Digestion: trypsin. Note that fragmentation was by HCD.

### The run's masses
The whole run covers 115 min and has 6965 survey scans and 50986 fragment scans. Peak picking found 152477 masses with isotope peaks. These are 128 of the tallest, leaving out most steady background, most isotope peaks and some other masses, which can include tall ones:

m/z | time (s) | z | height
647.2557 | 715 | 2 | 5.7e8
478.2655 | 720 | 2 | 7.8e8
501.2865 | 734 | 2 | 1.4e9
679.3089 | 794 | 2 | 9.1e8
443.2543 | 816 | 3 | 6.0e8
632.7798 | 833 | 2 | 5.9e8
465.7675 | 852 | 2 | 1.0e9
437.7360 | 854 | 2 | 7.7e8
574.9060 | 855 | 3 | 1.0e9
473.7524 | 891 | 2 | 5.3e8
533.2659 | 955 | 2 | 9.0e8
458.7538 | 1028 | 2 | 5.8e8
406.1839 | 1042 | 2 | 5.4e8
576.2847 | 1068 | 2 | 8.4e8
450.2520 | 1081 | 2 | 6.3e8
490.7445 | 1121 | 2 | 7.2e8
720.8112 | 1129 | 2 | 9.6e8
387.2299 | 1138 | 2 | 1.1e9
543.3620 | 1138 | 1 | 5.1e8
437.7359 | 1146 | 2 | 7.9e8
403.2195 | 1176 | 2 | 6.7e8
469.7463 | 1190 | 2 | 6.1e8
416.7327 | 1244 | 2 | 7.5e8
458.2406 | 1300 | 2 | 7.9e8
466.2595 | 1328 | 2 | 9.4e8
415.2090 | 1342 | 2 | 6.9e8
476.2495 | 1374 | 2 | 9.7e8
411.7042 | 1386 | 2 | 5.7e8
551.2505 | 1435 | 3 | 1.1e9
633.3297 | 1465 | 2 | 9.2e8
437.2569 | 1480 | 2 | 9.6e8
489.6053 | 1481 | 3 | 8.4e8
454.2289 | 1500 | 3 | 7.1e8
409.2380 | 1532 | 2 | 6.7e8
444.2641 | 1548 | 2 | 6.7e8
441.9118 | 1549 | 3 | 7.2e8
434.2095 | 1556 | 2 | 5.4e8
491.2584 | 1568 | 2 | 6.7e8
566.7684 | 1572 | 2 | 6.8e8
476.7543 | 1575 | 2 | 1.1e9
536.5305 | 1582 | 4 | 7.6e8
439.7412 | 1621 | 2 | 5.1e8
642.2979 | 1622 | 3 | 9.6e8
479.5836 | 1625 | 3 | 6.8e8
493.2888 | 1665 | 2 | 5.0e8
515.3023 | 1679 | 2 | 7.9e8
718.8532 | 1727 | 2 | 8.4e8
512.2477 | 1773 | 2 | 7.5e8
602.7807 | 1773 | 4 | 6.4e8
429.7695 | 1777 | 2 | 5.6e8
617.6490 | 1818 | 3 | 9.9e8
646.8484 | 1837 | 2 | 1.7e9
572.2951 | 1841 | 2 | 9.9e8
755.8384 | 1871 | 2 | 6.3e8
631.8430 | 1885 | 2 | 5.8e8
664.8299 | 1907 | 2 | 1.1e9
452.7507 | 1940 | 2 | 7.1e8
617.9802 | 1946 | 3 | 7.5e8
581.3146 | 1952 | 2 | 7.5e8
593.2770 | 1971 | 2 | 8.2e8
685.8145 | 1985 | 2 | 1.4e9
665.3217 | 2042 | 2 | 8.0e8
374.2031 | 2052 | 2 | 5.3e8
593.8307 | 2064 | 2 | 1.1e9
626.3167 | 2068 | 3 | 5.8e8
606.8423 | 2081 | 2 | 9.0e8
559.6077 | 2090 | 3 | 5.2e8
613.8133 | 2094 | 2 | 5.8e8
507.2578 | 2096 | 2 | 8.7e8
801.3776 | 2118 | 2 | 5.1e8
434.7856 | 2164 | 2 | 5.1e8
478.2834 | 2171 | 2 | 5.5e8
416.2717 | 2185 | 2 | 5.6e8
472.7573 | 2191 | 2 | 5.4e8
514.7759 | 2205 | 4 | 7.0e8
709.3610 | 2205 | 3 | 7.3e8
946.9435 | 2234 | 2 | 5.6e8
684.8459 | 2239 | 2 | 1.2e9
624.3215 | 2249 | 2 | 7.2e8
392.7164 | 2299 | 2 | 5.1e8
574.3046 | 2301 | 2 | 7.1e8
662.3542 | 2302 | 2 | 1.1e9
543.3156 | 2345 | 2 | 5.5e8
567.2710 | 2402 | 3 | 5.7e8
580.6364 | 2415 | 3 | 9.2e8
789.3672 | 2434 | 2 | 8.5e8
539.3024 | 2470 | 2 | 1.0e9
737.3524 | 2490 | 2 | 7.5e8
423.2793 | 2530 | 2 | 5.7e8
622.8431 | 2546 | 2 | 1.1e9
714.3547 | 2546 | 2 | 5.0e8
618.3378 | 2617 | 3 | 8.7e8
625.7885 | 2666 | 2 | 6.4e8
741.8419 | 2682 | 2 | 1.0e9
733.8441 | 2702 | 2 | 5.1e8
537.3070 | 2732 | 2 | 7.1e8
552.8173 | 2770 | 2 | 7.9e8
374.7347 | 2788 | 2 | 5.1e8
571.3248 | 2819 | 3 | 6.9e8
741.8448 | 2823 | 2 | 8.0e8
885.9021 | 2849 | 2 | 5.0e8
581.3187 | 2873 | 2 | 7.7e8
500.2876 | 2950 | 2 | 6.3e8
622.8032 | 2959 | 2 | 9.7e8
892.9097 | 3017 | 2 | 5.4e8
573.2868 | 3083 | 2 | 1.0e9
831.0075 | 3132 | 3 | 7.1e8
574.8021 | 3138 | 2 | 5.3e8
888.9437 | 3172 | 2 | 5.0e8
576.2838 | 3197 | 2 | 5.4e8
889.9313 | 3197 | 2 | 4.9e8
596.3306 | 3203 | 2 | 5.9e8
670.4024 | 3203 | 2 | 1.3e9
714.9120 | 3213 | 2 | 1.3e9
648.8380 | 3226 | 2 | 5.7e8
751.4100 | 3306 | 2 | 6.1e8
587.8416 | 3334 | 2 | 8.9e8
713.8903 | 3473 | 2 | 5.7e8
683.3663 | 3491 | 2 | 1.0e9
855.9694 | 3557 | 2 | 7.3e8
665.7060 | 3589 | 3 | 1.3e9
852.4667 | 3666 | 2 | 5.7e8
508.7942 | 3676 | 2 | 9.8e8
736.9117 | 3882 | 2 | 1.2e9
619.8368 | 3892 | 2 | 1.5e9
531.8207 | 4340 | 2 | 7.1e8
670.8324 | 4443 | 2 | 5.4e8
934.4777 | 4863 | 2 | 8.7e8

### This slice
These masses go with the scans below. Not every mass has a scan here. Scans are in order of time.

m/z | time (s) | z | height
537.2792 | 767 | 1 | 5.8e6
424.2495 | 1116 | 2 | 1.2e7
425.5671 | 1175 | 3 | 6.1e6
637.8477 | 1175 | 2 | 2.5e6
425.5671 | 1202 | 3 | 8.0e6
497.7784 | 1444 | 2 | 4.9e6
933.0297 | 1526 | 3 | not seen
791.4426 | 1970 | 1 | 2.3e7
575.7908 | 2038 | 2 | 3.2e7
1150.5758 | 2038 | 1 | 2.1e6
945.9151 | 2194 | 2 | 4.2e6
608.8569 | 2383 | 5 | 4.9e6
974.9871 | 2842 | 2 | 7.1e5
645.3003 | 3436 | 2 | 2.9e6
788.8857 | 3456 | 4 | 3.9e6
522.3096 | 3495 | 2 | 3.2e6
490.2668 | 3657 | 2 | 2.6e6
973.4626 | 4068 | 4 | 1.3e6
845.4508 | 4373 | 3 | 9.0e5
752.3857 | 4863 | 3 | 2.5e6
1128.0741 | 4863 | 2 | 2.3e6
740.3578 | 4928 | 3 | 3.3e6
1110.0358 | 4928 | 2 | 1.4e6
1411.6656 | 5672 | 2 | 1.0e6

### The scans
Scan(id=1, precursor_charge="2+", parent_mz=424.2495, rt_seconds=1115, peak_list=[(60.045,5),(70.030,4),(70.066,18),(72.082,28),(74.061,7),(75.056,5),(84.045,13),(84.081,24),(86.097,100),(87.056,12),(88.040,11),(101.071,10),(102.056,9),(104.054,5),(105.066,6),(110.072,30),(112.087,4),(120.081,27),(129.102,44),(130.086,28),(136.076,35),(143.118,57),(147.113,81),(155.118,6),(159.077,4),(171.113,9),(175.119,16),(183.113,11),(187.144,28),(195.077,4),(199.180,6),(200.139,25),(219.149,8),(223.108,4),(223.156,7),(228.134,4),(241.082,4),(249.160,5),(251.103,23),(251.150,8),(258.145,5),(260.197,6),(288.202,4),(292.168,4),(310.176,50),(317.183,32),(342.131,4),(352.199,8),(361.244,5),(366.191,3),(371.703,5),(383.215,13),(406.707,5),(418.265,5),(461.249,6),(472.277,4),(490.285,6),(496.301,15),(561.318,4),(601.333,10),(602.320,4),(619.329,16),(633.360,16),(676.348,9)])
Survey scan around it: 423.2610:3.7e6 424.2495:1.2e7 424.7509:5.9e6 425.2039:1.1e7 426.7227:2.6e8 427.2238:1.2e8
Top candidate: TIHIHAR
Reliability: outside chance
Identified fragments: 175.119 y(1); 383.215 y(3); 496.301 y(4); 633.360 y(5); 317.183 y(5)²⁺; 352.199 b(3); 366.191 y(3)-NH3; 74.061 a(1); 187.144 a(2); 86.097 imm(L/I); 110.072 imm(H); 112.087 imm(R-NH3)

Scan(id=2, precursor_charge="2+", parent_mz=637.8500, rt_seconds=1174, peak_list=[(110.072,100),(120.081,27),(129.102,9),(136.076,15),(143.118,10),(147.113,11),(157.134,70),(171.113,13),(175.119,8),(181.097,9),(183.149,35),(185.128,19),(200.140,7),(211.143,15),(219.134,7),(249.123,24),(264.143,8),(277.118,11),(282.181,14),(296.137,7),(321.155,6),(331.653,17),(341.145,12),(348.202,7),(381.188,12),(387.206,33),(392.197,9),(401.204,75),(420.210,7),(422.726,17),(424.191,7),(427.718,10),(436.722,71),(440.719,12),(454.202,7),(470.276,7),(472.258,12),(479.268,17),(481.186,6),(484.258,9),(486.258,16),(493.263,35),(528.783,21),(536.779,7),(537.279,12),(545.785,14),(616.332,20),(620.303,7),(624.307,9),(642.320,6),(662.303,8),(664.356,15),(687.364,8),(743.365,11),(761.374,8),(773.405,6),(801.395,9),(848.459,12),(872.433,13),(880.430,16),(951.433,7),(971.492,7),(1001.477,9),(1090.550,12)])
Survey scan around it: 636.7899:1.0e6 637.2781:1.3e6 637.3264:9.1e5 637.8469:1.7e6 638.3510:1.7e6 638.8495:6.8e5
Top candidate: ALPIHTSAGHAVT
Reliability: secure
Identified fragments: 219.134 y(2); 642.320 y(7); 743.365 y(8); 880.430 y(9); 440.719 y(9)²⁺; 545.785 y(11)²⁺; 185.128 b(2); 282.181 b(3); 848.459 b(9); 493.263 b(10)²⁺; 528.783 b(11)²⁺; 537.279 y(6)-H2O; 624.307 y(7)-H2O; 536.779 y(11)-H2O²⁺; 157.134 a(2); 348.202 int(PIH); 110.072 imm(H)

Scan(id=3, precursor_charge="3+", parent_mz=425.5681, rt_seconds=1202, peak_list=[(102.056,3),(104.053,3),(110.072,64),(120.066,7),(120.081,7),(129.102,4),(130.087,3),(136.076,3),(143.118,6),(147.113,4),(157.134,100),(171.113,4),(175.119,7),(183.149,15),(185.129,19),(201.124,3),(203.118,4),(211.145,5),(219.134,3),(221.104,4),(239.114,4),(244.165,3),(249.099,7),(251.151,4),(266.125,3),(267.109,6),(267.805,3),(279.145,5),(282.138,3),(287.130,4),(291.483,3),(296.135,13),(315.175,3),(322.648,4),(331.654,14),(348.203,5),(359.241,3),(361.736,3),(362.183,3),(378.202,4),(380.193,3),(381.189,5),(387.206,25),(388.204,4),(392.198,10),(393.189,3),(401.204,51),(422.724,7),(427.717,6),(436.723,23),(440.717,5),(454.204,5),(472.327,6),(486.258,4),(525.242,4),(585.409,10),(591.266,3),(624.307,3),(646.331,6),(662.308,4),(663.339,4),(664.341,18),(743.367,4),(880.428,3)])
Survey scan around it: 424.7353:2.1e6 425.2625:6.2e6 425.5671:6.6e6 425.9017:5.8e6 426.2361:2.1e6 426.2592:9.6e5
Same neutral mass as scan 2, in a different charge state and at about the same time. Recurring here: that scan's b(2), y(2), y(8), y(9) and y(9)²⁺.
Top candidate: ALPIHTSAGHAVT
Reliability: favoured
Identified fragments: 120.066 y(1); 219.134 y(2); 743.367 y(8); 880.428 y(9); 440.717 y(9)²⁺; 185.129 b(2); 102.056 y(1)-H2O; 201.124 y(2)-H2O; 624.307 y(7)-H2O; 157.134 a(2); 266.125 int(AGH); 348.203 int(PIH); 110.072 imm(H)

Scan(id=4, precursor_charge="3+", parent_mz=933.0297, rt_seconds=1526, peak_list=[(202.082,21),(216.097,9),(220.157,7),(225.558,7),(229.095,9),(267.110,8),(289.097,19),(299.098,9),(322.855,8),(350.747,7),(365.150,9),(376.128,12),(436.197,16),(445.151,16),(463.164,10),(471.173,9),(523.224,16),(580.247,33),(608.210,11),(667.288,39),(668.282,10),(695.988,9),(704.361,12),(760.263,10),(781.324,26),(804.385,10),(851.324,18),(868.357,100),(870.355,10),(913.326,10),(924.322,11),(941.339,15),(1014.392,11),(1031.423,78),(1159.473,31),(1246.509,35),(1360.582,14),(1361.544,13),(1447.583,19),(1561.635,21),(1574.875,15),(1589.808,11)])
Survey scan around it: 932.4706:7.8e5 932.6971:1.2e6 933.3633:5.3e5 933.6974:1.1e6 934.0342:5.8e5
Top candidate: C(cam)QSSYSNNMYNSNSQYSNSGSTC(cam)R via the M+1 peak
Reliability: secure
Identified fragments: 436.197 y(3); 523.224 y(4); 580.247 y(5); 667.288 y(6); 781.324 y(7); 868.357 y(8); 1031.423 y(9); 1159.473 y(10); 1246.509 y(11); 1447.583 y(13); 1561.635 y(14); 289.097 b(2); 376.128 b(3); 463.164 b(4); 941.339 b(8); 851.324 y(8)-NH3; 1014.392 y(9)-NH3; 445.151 b(4)-H2O; 608.210 b(5)-H2O; 924.322 b(8)-NH3; 202.082 int(SN); 216.097 int(QS); 229.095 int(NN)

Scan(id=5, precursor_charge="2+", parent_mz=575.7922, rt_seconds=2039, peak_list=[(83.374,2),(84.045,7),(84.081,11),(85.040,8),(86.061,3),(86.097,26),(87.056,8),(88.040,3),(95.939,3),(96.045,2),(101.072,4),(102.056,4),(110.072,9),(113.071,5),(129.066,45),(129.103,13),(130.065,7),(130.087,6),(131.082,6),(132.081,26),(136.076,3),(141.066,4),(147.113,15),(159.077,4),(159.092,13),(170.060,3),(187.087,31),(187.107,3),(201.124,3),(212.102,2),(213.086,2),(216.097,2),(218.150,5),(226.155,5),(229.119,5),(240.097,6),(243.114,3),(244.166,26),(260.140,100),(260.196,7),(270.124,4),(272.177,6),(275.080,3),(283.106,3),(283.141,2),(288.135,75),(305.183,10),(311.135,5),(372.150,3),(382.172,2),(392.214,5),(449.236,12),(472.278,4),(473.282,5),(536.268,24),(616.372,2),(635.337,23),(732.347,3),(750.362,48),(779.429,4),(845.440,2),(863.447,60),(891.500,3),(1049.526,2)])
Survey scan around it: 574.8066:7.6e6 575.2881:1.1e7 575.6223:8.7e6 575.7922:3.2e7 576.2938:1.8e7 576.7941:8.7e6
Top candidate: TWIDVSGSSAK
Reliability: secure
Identified fragments: 147.113 y(1); 218.150 y(2); 305.183 y(3); 392.214 y(4); 449.236 y(5); 536.268 y(6); 635.337 y(7); 750.362 y(8); 863.447 y(9); 1049.526 y(10); 288.135 b(2); 129.103 y(1)-H2O; 130.087 y(1)-NH3; 201.124 y(2)-NH3; 732.347 y(8)-H2O; 845.440 y(9)-H2O; 270.124 b(2)-H2O; 260.140 a(2); 131.082 int(SA-CO); 141.066 int(SA-H2O); 159.077 int(SA); 187.107 int(VS); 229.119 int(ID); 84.081 imm(K-NH3); 86.097 imm(L/I); 88.040 imm(D); 159.092 imm(W)

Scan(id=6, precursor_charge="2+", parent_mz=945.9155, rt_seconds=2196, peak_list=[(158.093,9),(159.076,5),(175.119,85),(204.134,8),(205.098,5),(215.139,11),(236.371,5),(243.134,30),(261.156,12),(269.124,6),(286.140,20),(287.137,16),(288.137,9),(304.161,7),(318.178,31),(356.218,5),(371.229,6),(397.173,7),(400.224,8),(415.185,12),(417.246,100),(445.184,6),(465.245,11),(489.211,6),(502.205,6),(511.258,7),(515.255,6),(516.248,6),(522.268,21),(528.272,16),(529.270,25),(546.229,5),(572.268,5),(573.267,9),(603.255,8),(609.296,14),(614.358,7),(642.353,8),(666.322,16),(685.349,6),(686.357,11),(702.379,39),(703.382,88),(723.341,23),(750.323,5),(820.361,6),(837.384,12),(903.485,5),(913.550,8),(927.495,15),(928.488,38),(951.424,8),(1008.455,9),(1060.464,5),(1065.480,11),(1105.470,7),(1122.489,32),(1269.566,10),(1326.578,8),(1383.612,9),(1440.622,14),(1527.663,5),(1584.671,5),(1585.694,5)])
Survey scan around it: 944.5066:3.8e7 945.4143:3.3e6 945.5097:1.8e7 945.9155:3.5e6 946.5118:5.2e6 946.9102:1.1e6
Top candidate: TGFGSGGGFGGGNNGGSGFGGGK via the M+1 peak
Reliability: secure
Identified fragments: 204.134 y(2); 261.156 y(3); 318.178 y(4); 465.245 y(5); 522.268 y(6); 609.296 y(7); 666.322 y(8); 723.341 y(9); 837.384 y(10); 951.424 y(11); 1008.455 y(12); 1065.480 y(13); 1122.489 y(14); 1269.566 y(15); 1326.578 y(16); 1383.612 y(17); 1440.622 y(18); 1527.663 y(19); 1584.671 y(20); 159.076 b(2); 820.361 y(10)-NH3; 1105.470 y(14)-NH3; 288.137 b(3)-H2O; 489.211 b(6)-H2O; 546.229 b(7)-H2O; 603.255 b(8)-H2O; 750.323 b(9)-H2O

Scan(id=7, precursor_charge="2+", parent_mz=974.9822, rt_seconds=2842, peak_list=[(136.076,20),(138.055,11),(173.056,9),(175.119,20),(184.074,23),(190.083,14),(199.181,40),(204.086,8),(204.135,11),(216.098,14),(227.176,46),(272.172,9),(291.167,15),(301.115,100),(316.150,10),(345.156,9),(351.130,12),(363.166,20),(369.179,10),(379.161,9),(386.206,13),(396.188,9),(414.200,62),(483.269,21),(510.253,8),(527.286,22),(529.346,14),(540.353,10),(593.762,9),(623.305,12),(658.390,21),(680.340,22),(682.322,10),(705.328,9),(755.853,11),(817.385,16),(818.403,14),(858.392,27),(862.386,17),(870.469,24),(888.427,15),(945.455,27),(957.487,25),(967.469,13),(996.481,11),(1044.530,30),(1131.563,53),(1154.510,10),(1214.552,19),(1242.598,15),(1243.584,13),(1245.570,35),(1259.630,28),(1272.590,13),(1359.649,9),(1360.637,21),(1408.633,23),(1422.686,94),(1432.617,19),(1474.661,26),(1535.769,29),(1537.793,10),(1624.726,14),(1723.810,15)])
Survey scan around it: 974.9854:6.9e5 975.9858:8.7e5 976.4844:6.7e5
Top candidate: DGQLIYQSSSPDEAALVR
Reliability: secure
Identified fragments: 175.119 y(1); 529.346 y(5); 658.390 y(6); 870.469 y(8); 1044.530 y(10); 1131.563 y(11); 1259.630 y(12); 1422.686 y(13); 1535.769 y(14); 173.056 b(2); 301.115 b(3); 414.200 b(4); 527.286 b(5); 818.403 b(7); 1242.598 y(12)-NH3; 396.188 b(4)-H2O; 510.253 b(5)-NH3; 386.206 a(4); 216.098 int(QS); 379.161 int(YQS); 136.076 imm(Y)
Likely interfering peptide: IIVDTYGGWGAHGGGAFSGK (2+, m/z 975.48): 204.135 y(2); 227.176 b(2); 291.167 y(3); 680.340 y(8); 888.427 y(10); 945.455 y(11); 1245.570 y(14); 1408.633 y(15); 1624.726 y(17)

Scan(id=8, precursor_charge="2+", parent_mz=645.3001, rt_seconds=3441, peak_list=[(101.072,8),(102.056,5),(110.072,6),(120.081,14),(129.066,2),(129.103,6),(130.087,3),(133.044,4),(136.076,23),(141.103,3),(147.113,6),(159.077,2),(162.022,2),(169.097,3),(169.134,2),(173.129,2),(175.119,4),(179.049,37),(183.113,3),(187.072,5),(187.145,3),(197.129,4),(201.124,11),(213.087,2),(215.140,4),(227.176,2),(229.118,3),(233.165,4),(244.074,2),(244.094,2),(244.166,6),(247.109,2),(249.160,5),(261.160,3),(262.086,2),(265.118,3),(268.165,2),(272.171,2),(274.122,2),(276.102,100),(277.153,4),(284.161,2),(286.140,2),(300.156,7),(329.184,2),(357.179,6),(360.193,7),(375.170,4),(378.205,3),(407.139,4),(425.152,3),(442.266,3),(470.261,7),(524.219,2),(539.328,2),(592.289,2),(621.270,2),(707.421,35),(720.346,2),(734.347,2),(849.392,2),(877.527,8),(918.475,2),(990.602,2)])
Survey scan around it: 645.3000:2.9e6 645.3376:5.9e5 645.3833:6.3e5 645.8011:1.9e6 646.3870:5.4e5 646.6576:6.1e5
Top candidate: unassigned

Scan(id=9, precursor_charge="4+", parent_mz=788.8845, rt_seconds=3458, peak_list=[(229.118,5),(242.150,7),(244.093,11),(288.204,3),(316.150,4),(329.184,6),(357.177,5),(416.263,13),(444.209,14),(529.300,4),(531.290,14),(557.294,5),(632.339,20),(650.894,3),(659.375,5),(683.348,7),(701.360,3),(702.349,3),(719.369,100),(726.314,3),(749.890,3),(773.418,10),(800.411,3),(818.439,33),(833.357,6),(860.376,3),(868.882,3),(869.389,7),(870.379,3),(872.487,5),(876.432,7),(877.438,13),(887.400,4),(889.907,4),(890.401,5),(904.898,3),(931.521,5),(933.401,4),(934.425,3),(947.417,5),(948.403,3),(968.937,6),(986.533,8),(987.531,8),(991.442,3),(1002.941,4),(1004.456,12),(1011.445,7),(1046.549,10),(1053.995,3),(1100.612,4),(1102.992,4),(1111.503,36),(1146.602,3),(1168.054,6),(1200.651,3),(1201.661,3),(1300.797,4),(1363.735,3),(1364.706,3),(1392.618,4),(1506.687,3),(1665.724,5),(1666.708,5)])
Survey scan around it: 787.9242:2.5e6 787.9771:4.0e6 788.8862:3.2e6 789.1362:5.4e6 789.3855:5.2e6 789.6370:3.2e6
Top candidate: SLQDIC(cam)IENSAGHHATMAAVDLVSTDQIR
Reliability: secure
Identified fragments: 288.204 y(2); 416.263 y(3); 531.290 y(4); 632.339 y(5); 719.369 y(6); 818.439 y(7); 931.521 y(8); 1046.549 y(9); 329.184 b(3); 444.209 b(4); 557.294 b(5); 968.937 b(18)²⁺; 1004.456 b(19)²⁺; 1053.995 b(20)²⁺; 1111.503 b(21)²⁺; 1168.054 b(22)²⁺; 701.360 y(6)-H2O; 702.349 y(6)-NH3; 1102.992 b(21)-NH3²⁺; 529.300 a(5); 229.118 int(DI); 244.093 int(QD); 357.177 int(LQD)
Likely interfering peptide: LQESEVNSIYTLNVNGQEVVK (3+, m/z 788.41): 242.150 b(2); 659.375 y(6); 773.418 y(7); 872.487 y(8); 986.533 y(9)

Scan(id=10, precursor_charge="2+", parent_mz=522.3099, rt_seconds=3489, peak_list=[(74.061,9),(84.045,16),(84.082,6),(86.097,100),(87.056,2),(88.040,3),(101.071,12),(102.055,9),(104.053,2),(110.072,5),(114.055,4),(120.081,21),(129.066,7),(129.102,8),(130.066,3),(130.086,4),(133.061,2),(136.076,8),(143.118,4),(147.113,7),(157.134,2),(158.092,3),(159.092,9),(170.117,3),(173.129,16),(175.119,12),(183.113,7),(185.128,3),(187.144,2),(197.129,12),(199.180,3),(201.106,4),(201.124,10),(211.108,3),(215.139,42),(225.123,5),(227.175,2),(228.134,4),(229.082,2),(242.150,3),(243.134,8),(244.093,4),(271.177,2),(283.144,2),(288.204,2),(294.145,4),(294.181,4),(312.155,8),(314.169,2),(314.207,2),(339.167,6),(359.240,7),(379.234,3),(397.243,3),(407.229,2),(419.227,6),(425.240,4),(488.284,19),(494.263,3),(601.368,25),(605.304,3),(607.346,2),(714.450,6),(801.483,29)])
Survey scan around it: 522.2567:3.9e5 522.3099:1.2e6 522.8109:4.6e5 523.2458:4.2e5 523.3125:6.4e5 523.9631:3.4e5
Top candidate: EISLLEAIR
Reliability: secure
Identified fragments: 175.119 y(1); 288.204 y(2); 359.240 y(3); 488.284 y(4); 601.368 y(5); 714.450 y(6); 801.483 y(7); 243.134 b(2); 158.092 y(1)-NH3; 271.177 y(2)-NH3; 225.123 b(2)-H2O; 312.155 b(3)-H2O; 425.240 b(4)-H2O; 102.055 a(1); 215.139 a(2); 157.134 int(AI-CO); 173.129 int(IS-CO); 183.113 int(IS-H2O); 185.128 int(AI); 199.180 int(LL-CO); 201.124 int(IS); 227.175 int(LL); 314.169 int(LEA); 314.207 int(ISL); 84.045 imm(E-H2O); 86.097 imm(L/I)

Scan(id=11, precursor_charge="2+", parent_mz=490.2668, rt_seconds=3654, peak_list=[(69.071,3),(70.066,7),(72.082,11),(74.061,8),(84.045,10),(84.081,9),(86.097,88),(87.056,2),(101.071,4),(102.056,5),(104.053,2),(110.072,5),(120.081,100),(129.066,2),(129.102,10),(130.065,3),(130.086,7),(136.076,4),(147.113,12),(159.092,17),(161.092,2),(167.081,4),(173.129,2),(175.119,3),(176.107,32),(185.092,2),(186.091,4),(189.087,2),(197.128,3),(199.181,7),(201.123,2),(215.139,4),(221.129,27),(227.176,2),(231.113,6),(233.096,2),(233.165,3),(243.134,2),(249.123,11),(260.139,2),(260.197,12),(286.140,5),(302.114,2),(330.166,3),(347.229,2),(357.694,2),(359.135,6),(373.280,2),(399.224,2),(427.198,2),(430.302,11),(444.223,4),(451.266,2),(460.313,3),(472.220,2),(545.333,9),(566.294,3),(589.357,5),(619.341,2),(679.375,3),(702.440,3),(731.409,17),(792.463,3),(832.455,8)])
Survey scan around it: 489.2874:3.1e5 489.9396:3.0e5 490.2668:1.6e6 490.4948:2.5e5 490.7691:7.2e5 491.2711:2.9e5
Top candidate: FTWDGLLK
Reliability: secure
Identified fragments: 147.113 y(1); 260.197 y(2); 373.280 y(3); 430.302 y(4); 545.333 y(5); 731.409 y(6); 832.455 y(7); 249.123 b(2); 129.102 y(1)-H2O; 130.086 y(1)-NH3; 357.694 y(6)-NH3²⁺; 231.113 b(2)-H2O; 221.129 a(2); 199.181 int(LL-CO); 227.176 int(LL); 286.140 int(DGL); 302.114 int(WD); 359.135 int(WDG); 399.224 int(DGLL); 472.220 int(WDGL); 74.061 imm(T); 84.081 imm(K-NH3); 86.097 imm(L/I); 120.081 imm(F); 159.092 imm(W)

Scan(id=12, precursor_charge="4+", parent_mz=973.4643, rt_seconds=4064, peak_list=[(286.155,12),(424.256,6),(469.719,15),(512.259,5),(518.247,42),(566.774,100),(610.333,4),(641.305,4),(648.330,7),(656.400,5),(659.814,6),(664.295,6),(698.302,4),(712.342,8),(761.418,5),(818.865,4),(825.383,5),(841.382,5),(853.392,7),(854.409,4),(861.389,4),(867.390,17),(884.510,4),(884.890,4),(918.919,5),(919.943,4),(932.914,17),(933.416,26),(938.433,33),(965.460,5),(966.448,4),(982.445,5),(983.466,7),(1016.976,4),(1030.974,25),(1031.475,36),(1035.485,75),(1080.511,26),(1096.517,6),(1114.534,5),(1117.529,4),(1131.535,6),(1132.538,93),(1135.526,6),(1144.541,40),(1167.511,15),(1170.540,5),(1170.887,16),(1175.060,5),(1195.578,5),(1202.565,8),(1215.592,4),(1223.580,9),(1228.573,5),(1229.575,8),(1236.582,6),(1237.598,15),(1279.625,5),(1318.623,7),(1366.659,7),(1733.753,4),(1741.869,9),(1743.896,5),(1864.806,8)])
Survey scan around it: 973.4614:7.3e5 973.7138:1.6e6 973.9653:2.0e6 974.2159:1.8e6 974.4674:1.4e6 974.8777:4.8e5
Top candidate: VWPPPENESTLSDFGPQHMPVVQWPPPEAEAHER
Reliability: probable
Identified fragments: 512.259 y(4); 641.305 y(5); 712.342 y(6); 841.382 y(7); 938.433 y(8); 469.719 y(8)²⁺; 1035.485 y(9); 518.247 y(9)²⁺; 1132.538 y(10); 566.774 y(10)²⁺; 1318.623 y(11); 659.814 y(11)²⁺; 1741.869 y(15); 1202.565 y(32)³⁺; 286.155 b(2); 1114.534 y(10)-H2O; 424.256 int(PVVQ); 610.333 int(PVVQW); 664.295 int(PPPENE)

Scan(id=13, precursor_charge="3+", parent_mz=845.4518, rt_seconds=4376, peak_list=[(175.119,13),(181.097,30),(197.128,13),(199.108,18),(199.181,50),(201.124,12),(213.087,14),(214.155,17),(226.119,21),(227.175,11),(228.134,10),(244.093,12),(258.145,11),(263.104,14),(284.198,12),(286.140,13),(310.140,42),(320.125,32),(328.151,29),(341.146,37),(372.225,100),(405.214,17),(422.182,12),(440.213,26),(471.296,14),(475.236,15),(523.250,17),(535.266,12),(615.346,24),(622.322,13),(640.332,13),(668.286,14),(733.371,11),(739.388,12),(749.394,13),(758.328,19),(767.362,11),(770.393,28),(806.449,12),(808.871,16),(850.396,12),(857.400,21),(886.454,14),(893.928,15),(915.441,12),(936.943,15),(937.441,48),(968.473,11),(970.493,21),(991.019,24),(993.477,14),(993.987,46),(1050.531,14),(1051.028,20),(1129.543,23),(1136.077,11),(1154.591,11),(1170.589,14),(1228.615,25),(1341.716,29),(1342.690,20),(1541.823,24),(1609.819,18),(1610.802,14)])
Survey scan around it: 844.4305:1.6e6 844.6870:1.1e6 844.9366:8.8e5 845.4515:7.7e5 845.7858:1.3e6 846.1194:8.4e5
Top candidate: LIPTEPDQVTVIVNEFHMVPQK
Reliability: probable
Identified fragments: 372.225 y(3); 471.296 y(4); 739.388 y(6); 886.454 y(7); 1129.543 y(9); 1228.615 y(10); 1341.716 y(11); 1541.823 y(13); 991.019 y(17)²⁺; 1154.591 y(20)²⁺; 227.175 b(2); 258.145 y(2)-NH3; 199.181 a(2); 310.140 int(PTE-H2O); 328.151 int(PTE); 341.146 int(PDQ); 440.213 int(PDQV); 640.332 int(PDQVTV); 668.286 int(PTEPDQ)

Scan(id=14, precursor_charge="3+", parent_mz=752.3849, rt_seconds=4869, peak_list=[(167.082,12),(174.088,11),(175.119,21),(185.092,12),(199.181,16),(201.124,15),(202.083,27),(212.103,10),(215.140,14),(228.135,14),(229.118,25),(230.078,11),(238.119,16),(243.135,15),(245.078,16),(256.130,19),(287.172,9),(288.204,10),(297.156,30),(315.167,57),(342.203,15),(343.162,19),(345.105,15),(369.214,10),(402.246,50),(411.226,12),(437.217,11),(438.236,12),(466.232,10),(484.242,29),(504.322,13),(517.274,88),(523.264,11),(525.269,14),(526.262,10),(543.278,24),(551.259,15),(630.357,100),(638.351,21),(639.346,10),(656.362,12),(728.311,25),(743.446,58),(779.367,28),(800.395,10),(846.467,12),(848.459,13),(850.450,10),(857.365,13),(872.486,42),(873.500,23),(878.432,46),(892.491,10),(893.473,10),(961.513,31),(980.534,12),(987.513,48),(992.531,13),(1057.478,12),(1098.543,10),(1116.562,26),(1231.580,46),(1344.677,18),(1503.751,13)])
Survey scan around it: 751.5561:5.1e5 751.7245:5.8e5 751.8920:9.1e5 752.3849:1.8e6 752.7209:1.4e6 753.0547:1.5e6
Top candidate: NSILDLPSALDEDELIDNIR
Reliability: secure
Identified fragments: 175.119 y(1); 288.204 y(2); 402.246 y(3); 517.274 y(4); 630.357 y(5); 743.446 y(6); 872.486 y(7); 987.513 y(8); 1116.562 y(9); 1231.580 y(10); 1344.677 y(11); 800.395 y(14)²⁺; 202.083 b(2); 315.167 b(3); 543.278 b(5); 656.362 b(6); 1098.543 y(9)-H2O; 297.156 b(3)-H2O; 411.226 b(4)-NH3; 525.269 b(5)-H2O; 638.351 b(6)-H2O; 893.473 b(9)-H2O; 174.088 a(2); 287.172 a(3); 167.082 int(PS-H2O); 185.092 int(PS); 201.124 int(SI); 215.140 int(EL-CO); 228.135 int(NI); 229.118 int(LD); 230.078 int(DN); 238.119 int(PSA-H2O); 243.135 int(EL); 245.078 int(DE); 256.130 int(PSA); 342.203 int(ILD); 343.162 int(IDN); 369.214 int(LPSA); 484.242 int(PSALD)

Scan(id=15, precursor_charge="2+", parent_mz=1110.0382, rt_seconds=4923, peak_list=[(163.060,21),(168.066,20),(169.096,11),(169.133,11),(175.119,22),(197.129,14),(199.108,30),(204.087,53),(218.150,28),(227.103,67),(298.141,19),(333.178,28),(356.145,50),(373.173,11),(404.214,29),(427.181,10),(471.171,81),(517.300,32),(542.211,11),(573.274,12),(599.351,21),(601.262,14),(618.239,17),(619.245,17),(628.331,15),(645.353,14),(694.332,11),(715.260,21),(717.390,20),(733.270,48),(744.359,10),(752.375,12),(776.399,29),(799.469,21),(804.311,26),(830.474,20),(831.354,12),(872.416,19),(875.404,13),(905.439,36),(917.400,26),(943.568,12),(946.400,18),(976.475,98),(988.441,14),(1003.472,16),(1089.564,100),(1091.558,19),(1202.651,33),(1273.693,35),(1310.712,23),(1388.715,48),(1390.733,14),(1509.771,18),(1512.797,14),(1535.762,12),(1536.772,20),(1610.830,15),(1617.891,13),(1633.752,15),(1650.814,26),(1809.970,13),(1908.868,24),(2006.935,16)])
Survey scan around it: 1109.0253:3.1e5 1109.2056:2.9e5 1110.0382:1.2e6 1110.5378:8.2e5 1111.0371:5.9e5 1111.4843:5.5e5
Top candidate: AAAPEEDFDAILAEMQLADAK
Reliability: secure
Identified fragments: 218.150 y(2); 333.178 y(3); 404.214 y(4); 517.300 y(5); 645.353 y(6); 776.399 y(7); 905.439 y(8); 976.475 y(9); 1089.564 y(10); 1202.651 y(11); 1273.693 y(12); 1388.715 y(13); 1535.762 y(14); 1650.814 y(15); 1908.868 y(17); 1003.472 y(18)²⁺; 831.354 b(8); 628.331 y(6)-NH3; 298.141 int(APE); 356.145 int(PEE); 427.181 int(APEE); 471.171 int(PEED); 618.239 int(PEEDF); 733.270 int(PEEDFD); 1536.772 y(14) 13C

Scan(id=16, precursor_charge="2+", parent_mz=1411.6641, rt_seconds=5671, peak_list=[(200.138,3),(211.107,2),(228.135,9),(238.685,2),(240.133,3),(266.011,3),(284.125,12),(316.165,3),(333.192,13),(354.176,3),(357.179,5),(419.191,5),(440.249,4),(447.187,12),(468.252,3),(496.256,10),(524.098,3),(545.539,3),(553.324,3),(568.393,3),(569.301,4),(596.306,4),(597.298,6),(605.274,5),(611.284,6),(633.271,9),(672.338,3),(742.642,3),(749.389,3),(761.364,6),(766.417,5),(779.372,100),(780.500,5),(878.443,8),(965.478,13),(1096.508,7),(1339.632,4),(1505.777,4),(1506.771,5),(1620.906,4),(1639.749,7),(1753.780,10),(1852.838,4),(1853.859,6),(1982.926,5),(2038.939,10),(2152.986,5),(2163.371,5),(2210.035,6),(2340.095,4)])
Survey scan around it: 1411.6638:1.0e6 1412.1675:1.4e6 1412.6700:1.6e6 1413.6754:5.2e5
Top candidate: GSINLEGLGEVNWDELMSVPADYWK
Reliability: probable
Identified fragments: 333.192 y(2); 496.256 y(3); 611.284 y(4); 779.372 y(6); 878.443 y(7); 965.478 y(8); 1096.508 y(9); 1639.749 y(13); 1753.780 y(14); 1852.838 y(15); 2038.939 y(17); 1339.632 y(23)²⁺; 316.165 y(2)-NH3; 761.364 y(6)-H2O; 240.133 b(3)-H2O; 354.176 b(4)-H2O; 468.252 b(5)-NH3; 596.306 b(6)-H2O; 597.298 b(6)-NH3; 766.417 b(8)-H2O; 200.138 int(IN-CO); 228.135 int(IN); 284.125 int(PAD); 357.179 int(NLE); 447.187 int(PADY); 633.271 int(PADYW)

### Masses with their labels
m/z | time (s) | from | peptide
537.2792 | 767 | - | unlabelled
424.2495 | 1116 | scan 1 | TIHIHAR (only a guess)
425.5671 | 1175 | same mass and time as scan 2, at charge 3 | ALPIHTSAGHAVT
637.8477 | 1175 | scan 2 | ALPIHTSAGHAVT
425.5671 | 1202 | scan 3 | ALPIHTSAGHAVT (uncertain)
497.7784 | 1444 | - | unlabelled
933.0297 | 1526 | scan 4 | C(cam)QSSYSNNMYNSNSQYSNSGSTC(cam)R via the M+1 peak
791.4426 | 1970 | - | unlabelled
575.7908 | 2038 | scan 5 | TWIDVSGSSAK
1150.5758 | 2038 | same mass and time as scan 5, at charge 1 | TWIDVSGSSAK
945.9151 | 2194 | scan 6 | TGFGSGGGFGGGNNGGSGFGGGK via the M+1 peak
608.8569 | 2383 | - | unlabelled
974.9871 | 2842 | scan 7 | DGQLIYQSSSPDEAALVR
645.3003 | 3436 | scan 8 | unlabelled
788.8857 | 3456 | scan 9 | SLQDIC(cam)IENSAGHHATMAAVDLVSTDQIR
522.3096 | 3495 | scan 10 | EISLLEAIR
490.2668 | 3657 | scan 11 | FTWDGLLK
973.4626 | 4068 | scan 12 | VWPPPENESTLSDFGPQHMPVVQWPPPEAEAHER
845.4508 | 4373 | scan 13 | LIPTEPDQVTVIVNEFHMVPQK
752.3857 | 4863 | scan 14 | NSILDLPSALDEDELIDNIR
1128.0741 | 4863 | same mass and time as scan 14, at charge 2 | NSILDLPSALDEDELIDNIR
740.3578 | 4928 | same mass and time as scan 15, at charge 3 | AAAPEEDFDAILAEMQLADAK
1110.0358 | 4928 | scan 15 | AAAPEEDFDAILAEMQLADAK
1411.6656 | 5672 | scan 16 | GSINLEGLGEVNWDELMSVPADYWK